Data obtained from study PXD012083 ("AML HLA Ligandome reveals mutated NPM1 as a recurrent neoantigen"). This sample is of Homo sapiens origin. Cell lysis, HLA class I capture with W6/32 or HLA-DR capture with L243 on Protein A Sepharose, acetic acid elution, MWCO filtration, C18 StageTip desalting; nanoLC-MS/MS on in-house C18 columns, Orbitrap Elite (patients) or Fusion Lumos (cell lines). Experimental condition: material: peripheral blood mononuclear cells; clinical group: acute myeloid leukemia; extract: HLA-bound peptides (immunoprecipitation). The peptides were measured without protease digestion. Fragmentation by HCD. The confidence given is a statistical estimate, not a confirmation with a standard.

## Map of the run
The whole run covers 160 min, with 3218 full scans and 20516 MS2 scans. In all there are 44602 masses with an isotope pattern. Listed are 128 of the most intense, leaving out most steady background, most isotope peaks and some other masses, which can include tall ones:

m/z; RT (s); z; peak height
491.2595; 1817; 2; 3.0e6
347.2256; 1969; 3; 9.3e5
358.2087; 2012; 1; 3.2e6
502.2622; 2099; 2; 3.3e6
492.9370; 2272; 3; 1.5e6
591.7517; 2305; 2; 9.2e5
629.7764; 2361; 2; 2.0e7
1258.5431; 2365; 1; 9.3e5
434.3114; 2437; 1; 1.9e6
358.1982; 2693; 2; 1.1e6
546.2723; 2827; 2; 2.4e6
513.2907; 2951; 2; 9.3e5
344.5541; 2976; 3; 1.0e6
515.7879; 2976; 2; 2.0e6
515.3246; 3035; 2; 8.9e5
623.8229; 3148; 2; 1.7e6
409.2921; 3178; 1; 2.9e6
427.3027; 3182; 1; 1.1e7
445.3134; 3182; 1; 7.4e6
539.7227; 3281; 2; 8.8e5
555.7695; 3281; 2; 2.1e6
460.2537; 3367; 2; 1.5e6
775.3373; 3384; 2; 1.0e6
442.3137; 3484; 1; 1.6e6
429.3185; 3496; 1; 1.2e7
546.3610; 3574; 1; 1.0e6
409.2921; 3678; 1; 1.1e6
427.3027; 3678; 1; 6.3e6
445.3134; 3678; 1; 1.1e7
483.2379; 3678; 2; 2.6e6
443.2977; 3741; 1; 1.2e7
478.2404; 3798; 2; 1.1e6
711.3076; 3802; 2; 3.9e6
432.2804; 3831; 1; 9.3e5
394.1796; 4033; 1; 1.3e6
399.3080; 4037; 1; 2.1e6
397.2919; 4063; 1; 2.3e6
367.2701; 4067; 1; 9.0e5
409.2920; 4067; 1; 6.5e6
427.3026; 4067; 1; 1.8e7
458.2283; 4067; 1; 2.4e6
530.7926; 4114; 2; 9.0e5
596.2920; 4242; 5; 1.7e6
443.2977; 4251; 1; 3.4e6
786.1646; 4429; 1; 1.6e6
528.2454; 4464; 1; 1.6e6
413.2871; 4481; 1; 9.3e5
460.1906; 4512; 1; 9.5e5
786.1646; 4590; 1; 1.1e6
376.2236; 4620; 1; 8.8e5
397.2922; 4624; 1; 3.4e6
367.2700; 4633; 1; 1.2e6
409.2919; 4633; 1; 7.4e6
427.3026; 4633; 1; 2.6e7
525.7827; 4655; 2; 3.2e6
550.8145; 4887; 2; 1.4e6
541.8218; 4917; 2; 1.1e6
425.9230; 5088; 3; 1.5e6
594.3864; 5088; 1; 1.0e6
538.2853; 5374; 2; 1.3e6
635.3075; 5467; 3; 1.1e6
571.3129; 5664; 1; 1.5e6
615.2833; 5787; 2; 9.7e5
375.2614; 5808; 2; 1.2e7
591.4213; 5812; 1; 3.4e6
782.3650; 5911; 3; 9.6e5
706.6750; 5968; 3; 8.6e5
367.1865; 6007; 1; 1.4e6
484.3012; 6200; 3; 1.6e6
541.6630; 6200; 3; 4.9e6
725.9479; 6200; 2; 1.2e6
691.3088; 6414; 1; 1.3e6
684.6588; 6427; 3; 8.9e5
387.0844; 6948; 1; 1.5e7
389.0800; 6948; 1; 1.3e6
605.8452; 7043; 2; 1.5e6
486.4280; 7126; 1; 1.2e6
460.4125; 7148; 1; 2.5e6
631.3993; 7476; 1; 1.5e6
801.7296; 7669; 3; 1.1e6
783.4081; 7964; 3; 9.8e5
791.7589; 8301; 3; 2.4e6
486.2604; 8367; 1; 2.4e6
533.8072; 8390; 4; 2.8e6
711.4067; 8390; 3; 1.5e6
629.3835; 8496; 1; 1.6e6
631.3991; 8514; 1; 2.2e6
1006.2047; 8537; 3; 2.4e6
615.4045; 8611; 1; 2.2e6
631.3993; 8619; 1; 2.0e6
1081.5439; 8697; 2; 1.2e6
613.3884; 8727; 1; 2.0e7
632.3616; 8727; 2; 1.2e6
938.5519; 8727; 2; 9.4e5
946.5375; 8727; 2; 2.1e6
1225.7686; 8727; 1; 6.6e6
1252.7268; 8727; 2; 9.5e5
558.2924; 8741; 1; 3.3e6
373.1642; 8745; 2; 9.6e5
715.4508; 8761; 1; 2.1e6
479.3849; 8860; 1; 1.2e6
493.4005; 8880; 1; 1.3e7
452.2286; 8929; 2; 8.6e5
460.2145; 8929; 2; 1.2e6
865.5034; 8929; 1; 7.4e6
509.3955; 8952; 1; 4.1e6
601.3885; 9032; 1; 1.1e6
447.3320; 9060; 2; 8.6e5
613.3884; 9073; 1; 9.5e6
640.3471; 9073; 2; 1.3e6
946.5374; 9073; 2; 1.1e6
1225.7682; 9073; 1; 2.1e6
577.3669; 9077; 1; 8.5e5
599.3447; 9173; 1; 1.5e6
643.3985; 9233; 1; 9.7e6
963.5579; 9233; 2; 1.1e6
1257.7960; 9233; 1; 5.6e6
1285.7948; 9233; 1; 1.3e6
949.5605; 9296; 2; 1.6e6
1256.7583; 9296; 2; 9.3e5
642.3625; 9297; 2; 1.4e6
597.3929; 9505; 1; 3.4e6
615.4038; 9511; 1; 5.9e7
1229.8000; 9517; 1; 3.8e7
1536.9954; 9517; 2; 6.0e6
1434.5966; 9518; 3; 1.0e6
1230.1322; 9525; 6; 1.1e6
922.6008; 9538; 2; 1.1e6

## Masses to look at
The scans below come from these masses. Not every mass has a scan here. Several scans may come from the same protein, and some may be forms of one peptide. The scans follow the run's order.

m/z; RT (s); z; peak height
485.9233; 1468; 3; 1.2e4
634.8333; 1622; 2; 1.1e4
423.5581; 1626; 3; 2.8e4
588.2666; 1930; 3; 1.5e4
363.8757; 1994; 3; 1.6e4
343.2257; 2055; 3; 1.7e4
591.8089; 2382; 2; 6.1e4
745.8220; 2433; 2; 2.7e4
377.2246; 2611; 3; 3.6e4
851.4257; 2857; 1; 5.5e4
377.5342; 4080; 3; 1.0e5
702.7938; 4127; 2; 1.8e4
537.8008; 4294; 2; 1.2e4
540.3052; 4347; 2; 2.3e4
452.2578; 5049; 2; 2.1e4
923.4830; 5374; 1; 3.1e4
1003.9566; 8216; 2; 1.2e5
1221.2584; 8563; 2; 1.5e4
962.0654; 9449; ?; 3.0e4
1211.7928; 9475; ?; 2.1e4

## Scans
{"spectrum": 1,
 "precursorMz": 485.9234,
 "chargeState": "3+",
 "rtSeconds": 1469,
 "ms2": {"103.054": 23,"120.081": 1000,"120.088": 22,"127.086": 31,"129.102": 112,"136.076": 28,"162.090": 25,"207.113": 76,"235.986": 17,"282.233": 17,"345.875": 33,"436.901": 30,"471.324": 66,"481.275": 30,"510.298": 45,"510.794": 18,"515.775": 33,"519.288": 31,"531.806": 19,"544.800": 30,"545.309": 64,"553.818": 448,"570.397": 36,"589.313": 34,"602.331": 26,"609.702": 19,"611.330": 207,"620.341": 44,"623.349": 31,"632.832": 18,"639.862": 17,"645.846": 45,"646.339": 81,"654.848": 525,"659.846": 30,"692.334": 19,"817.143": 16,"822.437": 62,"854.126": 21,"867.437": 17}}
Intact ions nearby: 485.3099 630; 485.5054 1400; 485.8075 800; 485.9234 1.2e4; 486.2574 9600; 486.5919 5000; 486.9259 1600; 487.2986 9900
Leading candidate: FSDKRTTTTRVGS
ID confidence: 99%
From: Transmembrane emp24 domain-containing protein 7 (TMED7, Q9Y3B3)
Fragment matches:
imm. F 120.08
y12++ 654.85
y10++ 553.82
y11++ 611.33
y12-NH3++ 646.34
a2 207.11
y10-NH3++ 545.31
y8 822.44
y12-H2O++ 645.85
y6 620.34
y5 519.29
y12+++ 436.90
y6-H2O 602.33

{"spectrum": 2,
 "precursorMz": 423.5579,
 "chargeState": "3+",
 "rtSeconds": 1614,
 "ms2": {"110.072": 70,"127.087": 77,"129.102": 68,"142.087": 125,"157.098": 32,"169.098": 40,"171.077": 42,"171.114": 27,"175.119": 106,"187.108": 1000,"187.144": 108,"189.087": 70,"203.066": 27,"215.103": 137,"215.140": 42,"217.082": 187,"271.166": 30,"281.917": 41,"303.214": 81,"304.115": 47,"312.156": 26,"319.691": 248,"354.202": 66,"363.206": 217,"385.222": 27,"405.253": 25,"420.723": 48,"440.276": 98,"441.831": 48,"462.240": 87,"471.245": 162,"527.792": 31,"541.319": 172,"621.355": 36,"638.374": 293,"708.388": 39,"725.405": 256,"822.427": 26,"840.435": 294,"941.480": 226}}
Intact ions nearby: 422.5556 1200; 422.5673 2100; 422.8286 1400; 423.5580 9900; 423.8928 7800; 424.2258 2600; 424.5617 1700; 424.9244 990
Leading candidate: DVITDSPTHKR
ID confidence: 99%
From: HUWE1-associated protein modifying stress responses 1 (HAPSTR1, Q14CZ0)
Fragment matches:
a2 187.11
y7 840.44
y5 638.37
y6 725.41
y5++ 319.69
y8 941.48
y6++ 363.21
internal TD 217.08
y4 541.32
y8++ 471.25
b2 215.10
internal IT-CO 187.14
y1 175.12
y3 440.28
y8-H2O++ 462.24
y2 303.21
imm. H 110.07
internal TD-CO 189.09
y6-H2O++ 354.20
y7++ 420.72
internal TDS 304.12
internal IT 215.14
y6-NH3 708.39
y5-NH3 621.36
y9++ 527.79
y4++ 271.17
internal DS 203.07
y7-H2O 822.43

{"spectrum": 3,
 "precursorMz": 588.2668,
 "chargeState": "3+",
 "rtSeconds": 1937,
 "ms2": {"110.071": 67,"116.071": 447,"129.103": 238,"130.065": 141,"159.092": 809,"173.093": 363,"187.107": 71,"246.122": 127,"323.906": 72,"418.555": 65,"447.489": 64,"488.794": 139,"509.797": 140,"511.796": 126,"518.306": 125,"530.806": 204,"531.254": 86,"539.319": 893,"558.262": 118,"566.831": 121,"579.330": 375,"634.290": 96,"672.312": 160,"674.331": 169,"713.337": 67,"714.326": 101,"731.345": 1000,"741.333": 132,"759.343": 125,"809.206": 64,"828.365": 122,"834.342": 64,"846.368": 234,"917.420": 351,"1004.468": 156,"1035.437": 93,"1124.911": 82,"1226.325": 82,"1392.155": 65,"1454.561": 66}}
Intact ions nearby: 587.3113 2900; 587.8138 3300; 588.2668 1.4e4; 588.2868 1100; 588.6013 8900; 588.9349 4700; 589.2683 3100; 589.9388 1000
Leading candidate: KSGGGGGGGGSSWGGRSNSGP
ID confidence: 90%
From: Heterogeneous nuclear ribonucleoprotein A0 (HNRNPA0, Q13151)
Fragment matches:
y8 731.35
imm. W 159.09
y1 116.07
y2 173.09
y9 917.42
b12 846.37
y7 674.33
b10 672.31
y10 1004.47
b11-H2O 741.33
b11 759.34
b12-H2O 828.37
b8 558.26
y8-NH3 714.33
y8-H2O 713.34

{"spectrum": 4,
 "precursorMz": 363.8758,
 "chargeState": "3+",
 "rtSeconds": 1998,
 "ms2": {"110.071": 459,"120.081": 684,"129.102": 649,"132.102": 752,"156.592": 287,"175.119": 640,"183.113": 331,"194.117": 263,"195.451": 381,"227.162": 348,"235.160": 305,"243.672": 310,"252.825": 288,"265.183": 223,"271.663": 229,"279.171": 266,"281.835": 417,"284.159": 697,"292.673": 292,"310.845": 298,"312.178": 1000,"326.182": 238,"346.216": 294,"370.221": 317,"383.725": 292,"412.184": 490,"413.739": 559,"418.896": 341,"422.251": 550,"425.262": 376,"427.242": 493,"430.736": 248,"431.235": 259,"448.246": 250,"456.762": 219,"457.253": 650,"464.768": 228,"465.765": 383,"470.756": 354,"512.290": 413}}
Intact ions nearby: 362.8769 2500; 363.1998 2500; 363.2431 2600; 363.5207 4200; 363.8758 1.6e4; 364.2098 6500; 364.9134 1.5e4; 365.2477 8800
Leading candidate: RRRDISSSL
ID confidence: 90%
From: Metastasis-associated protein MTA2 (MTA2, O94776)
Fragment matches:
y1 132.10
b4-NH3++ 284.16
b7-H2O++ 427.24
b8-H2O++ 470.76
b3++ 235.16
b4++ 292.67
b6-H2O++ 383.73

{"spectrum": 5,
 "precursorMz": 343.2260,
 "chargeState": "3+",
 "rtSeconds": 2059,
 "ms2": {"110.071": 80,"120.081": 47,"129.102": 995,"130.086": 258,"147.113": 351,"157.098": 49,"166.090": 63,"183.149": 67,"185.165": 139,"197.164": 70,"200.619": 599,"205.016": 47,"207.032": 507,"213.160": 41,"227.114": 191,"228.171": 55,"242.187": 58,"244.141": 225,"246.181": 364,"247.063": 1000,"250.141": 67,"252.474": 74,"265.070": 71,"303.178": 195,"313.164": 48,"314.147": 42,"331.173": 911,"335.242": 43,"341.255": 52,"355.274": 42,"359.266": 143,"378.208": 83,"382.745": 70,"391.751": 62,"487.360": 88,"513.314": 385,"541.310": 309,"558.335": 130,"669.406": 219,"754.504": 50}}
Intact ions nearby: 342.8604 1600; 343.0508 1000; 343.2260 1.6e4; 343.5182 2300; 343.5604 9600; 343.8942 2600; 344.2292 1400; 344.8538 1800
Leading candidate: SRSPLKIVK
ID confidence: 99%
From: Band 4.1-like protein 3 (EPB41L3, Q9Y2J2)
Fragment matches:
y1-H2O 129.10
b3 331.17
a5 513.31
y2 246.18
y1 147.11
b5 541.31
y1-NH3 130.09
b2 244.14
b6 669.41
a3 303.18
b2-NH3 227.11
y3 359.27
internal IV-CO 185.17
y4 487.36
b7-H2O++ 382.75
b3++ 166.09
b7++ 391.75
internal LK 242.19
y2-H2O 228.17
y3-H2O 341.26
b3-H2O 313.16
b3-NH3 314.15
internal IV 213.16

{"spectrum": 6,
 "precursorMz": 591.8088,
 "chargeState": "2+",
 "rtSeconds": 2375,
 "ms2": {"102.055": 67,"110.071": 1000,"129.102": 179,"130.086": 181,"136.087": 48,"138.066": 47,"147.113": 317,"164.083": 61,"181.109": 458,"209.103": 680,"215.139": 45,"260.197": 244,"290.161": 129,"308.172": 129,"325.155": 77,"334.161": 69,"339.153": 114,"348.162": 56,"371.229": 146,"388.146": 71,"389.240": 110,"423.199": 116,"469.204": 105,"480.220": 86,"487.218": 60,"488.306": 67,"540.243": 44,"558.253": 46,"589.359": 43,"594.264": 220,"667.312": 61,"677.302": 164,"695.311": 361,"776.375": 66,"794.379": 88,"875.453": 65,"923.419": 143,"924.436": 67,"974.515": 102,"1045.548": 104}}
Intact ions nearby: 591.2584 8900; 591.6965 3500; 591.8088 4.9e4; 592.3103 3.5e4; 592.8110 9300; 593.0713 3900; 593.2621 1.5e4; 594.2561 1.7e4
Leading candidate: HAVDGNTVELK
ID confidence: 99%
From: Heterogeneous nuclear ribonucleoprotein A0 (HNRNPA0, Q13151)
Fragment matches:
imm. H 110.07
b2 209.10
a2 181.11
b7 695.31
y1 147.11
y2 260.20
b6 594.26
y1-NH3 130.09
y1-H2O 129.10
b7-H2O 677.30
y3-H2O 371.23
b9 923.42
b3 308.17
b3-H2O 290.16
b4 423.20
b7-H2O++ 339.15
y3 389.24
y10 1045.55
y9 974.52
b8 794.38
b5 480.22
internal DGNT 388.15
imm. E 102.06
y4 488.31
b8-H2O 776.38
y8 875.45
a7 667.31
b7++ 348.16
y5 589.36

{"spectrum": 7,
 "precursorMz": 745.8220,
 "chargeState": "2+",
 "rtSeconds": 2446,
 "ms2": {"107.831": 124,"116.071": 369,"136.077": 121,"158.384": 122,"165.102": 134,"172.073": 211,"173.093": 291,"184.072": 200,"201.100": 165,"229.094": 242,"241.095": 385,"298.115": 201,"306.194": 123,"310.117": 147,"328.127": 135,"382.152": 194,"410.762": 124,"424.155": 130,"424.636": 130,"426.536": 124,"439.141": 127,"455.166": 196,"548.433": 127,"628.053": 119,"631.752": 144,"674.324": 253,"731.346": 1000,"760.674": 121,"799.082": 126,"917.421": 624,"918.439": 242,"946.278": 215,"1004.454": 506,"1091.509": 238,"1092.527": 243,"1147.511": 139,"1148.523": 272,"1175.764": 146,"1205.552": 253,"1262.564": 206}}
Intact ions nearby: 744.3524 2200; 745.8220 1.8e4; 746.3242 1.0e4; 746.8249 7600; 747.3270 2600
Compared with scan 3, this peptide measures about 272.15 Da lighter. Recurring here: that scan's y1, y2, y7, y8, y9 and y10.
Leading candidate: GGGGGGGSSWGGRSNSGP
ID confidence: 99%
From: Heterogeneous nuclear ribonucleoprotein A0 (HNRNPA0, Q13151)
Fragment matches:
y8 731.35
y9 917.42
y10 1004.45
y1 116.07
y2 173.09
y12 1148.52
y7 674.32
y13 1205.55
b4 229.09
y11 1091.51
b3 172.07
y14 1262.56
b7-H2O 382.15
a4 201.10

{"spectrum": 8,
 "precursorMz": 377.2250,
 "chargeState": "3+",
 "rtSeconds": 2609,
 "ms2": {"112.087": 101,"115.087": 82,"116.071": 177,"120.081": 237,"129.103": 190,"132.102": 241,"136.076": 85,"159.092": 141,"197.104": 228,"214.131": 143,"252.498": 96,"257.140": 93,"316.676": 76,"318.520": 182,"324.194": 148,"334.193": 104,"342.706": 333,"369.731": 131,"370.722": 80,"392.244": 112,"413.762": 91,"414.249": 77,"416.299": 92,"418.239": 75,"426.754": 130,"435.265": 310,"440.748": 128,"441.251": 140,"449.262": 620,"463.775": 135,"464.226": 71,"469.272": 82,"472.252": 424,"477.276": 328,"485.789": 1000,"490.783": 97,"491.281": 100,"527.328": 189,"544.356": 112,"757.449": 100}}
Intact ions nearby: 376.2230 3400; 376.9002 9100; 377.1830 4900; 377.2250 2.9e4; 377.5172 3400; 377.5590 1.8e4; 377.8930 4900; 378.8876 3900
Leading candidate: GRWKRVNTL
ID confidence: 99%
From: Plexin-B2 (PLXNB2, O15031)
Fragment matches:
b7++ 449.26
b5++ 342.71
y1 132.10
b2-NH3 197.10
b2 214.13
imm. W 159.09
b7-NH3++ isotope 441.25
b7-NH3++ 440.75
b6++ 392.24
b5-NH3++ 334.19
imm. R-NH3 112.09
b8-H2O++ isotope 491.28
b8-H2O++ 490.78

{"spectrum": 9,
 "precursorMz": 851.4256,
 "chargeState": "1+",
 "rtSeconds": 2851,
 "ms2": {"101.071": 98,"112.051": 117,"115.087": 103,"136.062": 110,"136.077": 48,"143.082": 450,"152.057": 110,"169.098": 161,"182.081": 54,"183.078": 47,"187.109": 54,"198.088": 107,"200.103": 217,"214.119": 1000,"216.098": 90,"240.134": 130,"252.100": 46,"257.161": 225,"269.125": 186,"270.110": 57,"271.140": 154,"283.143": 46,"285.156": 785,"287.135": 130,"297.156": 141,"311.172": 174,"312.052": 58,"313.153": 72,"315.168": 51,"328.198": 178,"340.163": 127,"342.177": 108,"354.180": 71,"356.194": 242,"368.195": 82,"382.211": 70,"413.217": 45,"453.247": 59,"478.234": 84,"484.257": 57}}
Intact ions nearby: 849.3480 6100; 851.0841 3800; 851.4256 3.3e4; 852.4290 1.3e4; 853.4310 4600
Leading candidate: AAAAAQSVY
ID confidence: 90%
Not ruled out: AAAAAAAATY [5%]
The fragments do not clearly separate these candidates.
From: Glutathione peroxidase 1 (GPX1, P07203)
Fragment matches (best match):
b3 214.12
b4 285.16
b2 143.08
b5 356.19
a4 257.16
internal AQ 200.10
internal AQS-H2O 269.13
a5 328.20
internal SV-H2O 169.10
internal AAQ 271.14
internal QSV-H2O 297.16
internal AQS 287.14
internal AAAQ 342.18
internal QS-H2O 198.09
a2 115.09
imm. Q 101.07
internal QS 216.10
y4-H2O 478.23
b6 484.26
internal SV 187.11
y1 182.08
internal QSV 315.17
imm. Y 136.08

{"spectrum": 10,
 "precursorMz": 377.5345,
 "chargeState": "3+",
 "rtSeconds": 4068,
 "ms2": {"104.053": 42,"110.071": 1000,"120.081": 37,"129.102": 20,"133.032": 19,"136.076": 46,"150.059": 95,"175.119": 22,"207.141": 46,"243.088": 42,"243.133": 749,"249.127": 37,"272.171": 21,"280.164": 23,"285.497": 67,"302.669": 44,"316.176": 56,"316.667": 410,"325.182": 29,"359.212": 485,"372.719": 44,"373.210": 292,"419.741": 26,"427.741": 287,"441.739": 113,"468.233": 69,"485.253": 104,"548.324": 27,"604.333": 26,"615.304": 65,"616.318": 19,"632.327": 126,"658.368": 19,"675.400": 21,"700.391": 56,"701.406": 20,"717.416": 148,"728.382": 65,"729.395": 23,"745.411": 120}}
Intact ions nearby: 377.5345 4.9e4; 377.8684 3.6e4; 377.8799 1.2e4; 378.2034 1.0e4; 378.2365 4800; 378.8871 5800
Leading candidate: RRGDFIHVM
ID confidence: 99%
From: Growth factor receptor-bound protein 2 (GRB2, P62993)
Fragment matches:
imm. H 110.07
b4++ 243.13
b5++ 316.67
b6++ 373.21
a6 717.42
b5 632.33
b6 745.41
b7++ 441.74
y1 150.06
b4-NH3 468.23
b5-NH3 615.30
b6-NH3 728.38
imm. M 104.05
imm. F 120.08
y2 249.13
a5 604.33

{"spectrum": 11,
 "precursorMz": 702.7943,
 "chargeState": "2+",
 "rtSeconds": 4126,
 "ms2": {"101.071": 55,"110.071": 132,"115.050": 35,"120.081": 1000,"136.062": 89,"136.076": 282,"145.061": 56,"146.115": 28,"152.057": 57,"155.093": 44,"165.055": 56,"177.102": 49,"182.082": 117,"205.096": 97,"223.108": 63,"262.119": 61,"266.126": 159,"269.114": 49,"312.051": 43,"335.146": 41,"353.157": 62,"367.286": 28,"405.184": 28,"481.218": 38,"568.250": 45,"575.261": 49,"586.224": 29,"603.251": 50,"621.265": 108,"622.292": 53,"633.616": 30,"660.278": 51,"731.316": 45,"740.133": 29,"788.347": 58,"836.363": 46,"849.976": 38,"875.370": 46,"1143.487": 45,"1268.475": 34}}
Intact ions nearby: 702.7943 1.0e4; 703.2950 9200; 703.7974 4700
Leading candidate: GGFGSYSQHQSSY
ID confidence: 99%
From: Heterogeneous nuclear ribonucleoprotein A0 (HNRNPA0, Q13151)
Fragment matches:
imm. F 120.08
imm. Y 136.08
internal QH 266.13
imm. H 110.07
y1 182.08
y5 621.27
internal GF 205.10
internal SQH 353.16
b3 262.12
internal GS 145.06
imm. Q 101.07
y5-H2O 603.25
internal GF-CO 177.10
y2 269.11
y7 836.36
y6-H2O 731.32
internal SQH-H2O 335.15
internal SQHQ 481.22
b2 115.05

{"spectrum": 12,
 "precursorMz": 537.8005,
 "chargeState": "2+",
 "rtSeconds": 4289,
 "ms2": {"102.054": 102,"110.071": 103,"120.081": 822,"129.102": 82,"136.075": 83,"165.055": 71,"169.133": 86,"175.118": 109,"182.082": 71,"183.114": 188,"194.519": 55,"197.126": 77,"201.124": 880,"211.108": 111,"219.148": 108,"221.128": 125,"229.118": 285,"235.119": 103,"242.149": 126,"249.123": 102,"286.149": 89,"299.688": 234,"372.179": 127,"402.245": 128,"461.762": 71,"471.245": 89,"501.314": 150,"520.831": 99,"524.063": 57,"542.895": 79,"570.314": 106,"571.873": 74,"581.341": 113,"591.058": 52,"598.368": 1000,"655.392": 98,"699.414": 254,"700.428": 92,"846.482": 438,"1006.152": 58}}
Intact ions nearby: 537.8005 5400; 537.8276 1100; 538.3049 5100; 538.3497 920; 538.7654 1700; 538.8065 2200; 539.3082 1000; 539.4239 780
Leading candidate: EVFTPVVQR
ID confidence: 99%
From: C-Maf-inducing protein (CMIP, Q8IY22)
Fragment matches:
y5 598.37
a2 201.12
imm. F 120.08
y7 846.48
b2 229.12
y6 699.41
y5++ 299.69
y4 501.31
y3 402.25
internal FT-CO 221.13
y5-NH3 581.34
b2-H2O 211.11
y1 175.12
a1 102.05
internal FT 249.12
y2-NH3 286.15
internal PV-CO 169.13
internal PV 197.13

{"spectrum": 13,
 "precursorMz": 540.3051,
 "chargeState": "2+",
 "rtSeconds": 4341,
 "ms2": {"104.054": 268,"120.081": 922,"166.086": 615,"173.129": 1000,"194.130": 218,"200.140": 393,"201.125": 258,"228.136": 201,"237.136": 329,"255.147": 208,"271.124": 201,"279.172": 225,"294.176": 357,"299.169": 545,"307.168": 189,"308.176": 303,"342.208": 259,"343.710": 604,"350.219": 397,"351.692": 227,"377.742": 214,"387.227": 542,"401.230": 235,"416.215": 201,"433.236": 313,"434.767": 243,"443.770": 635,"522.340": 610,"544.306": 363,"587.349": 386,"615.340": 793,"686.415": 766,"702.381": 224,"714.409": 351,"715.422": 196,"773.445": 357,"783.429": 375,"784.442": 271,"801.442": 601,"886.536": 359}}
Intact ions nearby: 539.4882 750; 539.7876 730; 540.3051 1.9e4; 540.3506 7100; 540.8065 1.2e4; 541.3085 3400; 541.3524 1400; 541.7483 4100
Leading candidate: MRQKAVSLF
ID confidence: 99%
From: Interferon alpha-inducible protein 6 (IFI6, P09912)
Fragment matches:
imm. F 120.08
b5 615.34
a6 686.42
y1 166.09
b7 801.44
b5-H2O++ 299.17
a5 587.35
b7-H2O 783.43
b4 544.31
a7 773.45
b6 714.41
b5++ 308.18
imm. M 104.05
b7++ 401.23
y2 279.17
b2-NH3 271.12
b3 416.22

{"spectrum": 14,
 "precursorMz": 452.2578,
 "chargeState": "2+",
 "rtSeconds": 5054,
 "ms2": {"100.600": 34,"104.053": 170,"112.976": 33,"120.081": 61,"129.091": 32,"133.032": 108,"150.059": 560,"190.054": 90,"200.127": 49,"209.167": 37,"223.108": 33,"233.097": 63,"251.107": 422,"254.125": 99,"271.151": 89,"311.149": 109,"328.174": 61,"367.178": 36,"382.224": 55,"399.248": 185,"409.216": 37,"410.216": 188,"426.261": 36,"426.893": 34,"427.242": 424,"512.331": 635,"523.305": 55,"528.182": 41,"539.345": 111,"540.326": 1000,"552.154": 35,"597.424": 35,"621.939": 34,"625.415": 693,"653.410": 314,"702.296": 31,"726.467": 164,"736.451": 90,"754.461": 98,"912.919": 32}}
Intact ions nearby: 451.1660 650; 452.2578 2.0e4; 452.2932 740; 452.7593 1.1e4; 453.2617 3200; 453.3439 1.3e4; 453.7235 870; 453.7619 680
Leading candidate: NRGVIITM
ID confidence: 99%
From: V-type proton ATPase subunit e 2 (ATP6V0E2, Q8NHE4) (or a close relative)
Fragment matches:
b5 540.33
a6 625.42
a5 512.33
y1 150.06
b4 427.24
y2 251.11
b6 653.41
b4-NH3 410.22
a4 399.25
imm. M 104.05
a7 726.47
b3-NH3 311.15
b2-NH3 254.13
b7 754.46
b7-H2O 736.45
b2 271.15
y2-H2O 233.10
b3 328.17
b5-NH3 523.31

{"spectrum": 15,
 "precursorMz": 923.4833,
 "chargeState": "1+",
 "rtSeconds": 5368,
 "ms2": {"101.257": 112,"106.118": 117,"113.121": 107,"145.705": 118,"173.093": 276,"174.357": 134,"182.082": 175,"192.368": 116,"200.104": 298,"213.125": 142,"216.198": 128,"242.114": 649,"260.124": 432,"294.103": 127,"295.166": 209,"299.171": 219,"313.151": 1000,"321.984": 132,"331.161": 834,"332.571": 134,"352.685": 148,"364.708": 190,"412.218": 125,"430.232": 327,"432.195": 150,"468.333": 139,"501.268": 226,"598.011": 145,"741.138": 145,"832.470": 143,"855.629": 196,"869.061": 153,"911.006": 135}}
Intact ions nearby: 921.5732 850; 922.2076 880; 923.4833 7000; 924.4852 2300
Leading candidate: SATAVAQLY
ID confidence: 99%
From: HUWE1-associated protein modifying stress responses 1 (HAPSTR1, Q14CZ0) (or a close relative)
Fragment matches:
b4-H2O 313.15
b4 331.16
b3 260.12
b5 430.23
internal AQ 200.10
internal AT 173.09
b6 501.27
internal VAQ 299.17
y2 295.17
y1 182.08
b5-H2O 412.22

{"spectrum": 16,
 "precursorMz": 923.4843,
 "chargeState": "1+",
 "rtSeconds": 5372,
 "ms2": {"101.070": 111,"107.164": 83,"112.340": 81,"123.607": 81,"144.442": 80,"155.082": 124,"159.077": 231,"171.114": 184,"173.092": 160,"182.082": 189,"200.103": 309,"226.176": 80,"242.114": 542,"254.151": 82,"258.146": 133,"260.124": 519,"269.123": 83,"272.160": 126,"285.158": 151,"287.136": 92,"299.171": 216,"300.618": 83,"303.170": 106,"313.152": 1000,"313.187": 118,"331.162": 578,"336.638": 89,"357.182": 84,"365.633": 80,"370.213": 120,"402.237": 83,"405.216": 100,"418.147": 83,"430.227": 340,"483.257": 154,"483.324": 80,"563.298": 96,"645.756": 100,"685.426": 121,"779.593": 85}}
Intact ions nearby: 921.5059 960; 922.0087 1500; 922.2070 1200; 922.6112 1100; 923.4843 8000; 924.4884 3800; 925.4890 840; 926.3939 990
The same precursor as scan 15 and at about the same time. The peaks in common include that scan's b3, b4, b5 and y1.
Leading candidate: SATAVAQLY
ID confidence: 99%
From: HUWE1-associated protein modifying stress responses 1 (HAPSTR1, Q14CZ0) (or a close relative)
Fragment matches:
b4-H2O 313.15
b4 331.16
b3 260.12
b5 430.23
internal AQ 200.10
b2 159.08
internal VAQ 299.17
y1 182.08
internal AV 171.11
internal AT 173.09
b6-H2O 483.26
internal TAV 272.16
internal AT-H2O 155.08
internal AQL 313.19
imm. Q 101.07
y3-H2O 405.22
a5 402.24
internal TAV-H2O 254.15

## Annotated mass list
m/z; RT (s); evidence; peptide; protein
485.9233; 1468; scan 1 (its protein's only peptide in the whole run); FSDKRTTTTRVGS; TMED7 (rests on one peptide)
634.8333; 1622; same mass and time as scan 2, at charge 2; DVITDSPTHKR; HAPSTR1
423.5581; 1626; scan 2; DVITDSPTHKR; HAPSTR1
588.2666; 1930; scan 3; KSGGGGGGGGSSWGGRSNSGP; HNRNPA0
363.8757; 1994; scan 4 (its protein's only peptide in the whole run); RRRDISSSL; MTA2 (rests on one peptide)
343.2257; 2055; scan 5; SRSPLKIVK; EPB41L3
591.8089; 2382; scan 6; HAVDGNTVELK; HNRNPA0
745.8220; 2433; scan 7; GGGGGGGSSWGGRSNSGP; HNRNPA0
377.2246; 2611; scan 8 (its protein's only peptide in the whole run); GRWKRVNTL; PLXNB2 (rests on one peptide)
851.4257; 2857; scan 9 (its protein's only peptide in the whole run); AAAAAQSVY; GPX1 (rests on one peptide)
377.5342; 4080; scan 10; RRGDFIHVM; GRB2
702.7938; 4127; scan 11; GGFGSYSQHQSSY; HNRNPA0
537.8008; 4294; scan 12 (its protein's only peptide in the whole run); EVFTPVVQR; CMIP (rests on one peptide)
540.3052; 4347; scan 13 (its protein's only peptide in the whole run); MRQKAVSLF; IFI6 (rests on one peptide)
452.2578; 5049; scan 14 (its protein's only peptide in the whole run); NRGVIITM; ATP6V0E2 (or a close relative) (rests on one peptide)
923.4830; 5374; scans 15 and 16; SATAVAQLY; HAPSTR1 (or a close relative)
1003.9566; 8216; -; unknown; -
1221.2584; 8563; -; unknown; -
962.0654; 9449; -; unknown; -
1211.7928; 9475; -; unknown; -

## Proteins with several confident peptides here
- Scans 2, 15 and 16: 2 peptides of HUWE1-associated protein modifying stress responses 1 (HAPSTR1, Q14CZ0). These scans cover residues 66-74 and 261-271 of its 275 residues. 1 of the peptides could also come from a close relative.
- Scans 3, 6, 7 and 11: 4 peptides of Heterogeneous nuclear ribonucleoprotein A0 (HNRNPA0, Q13151). These scans cover residues 70-80, 253-265 and 269-289 of its 305 residues.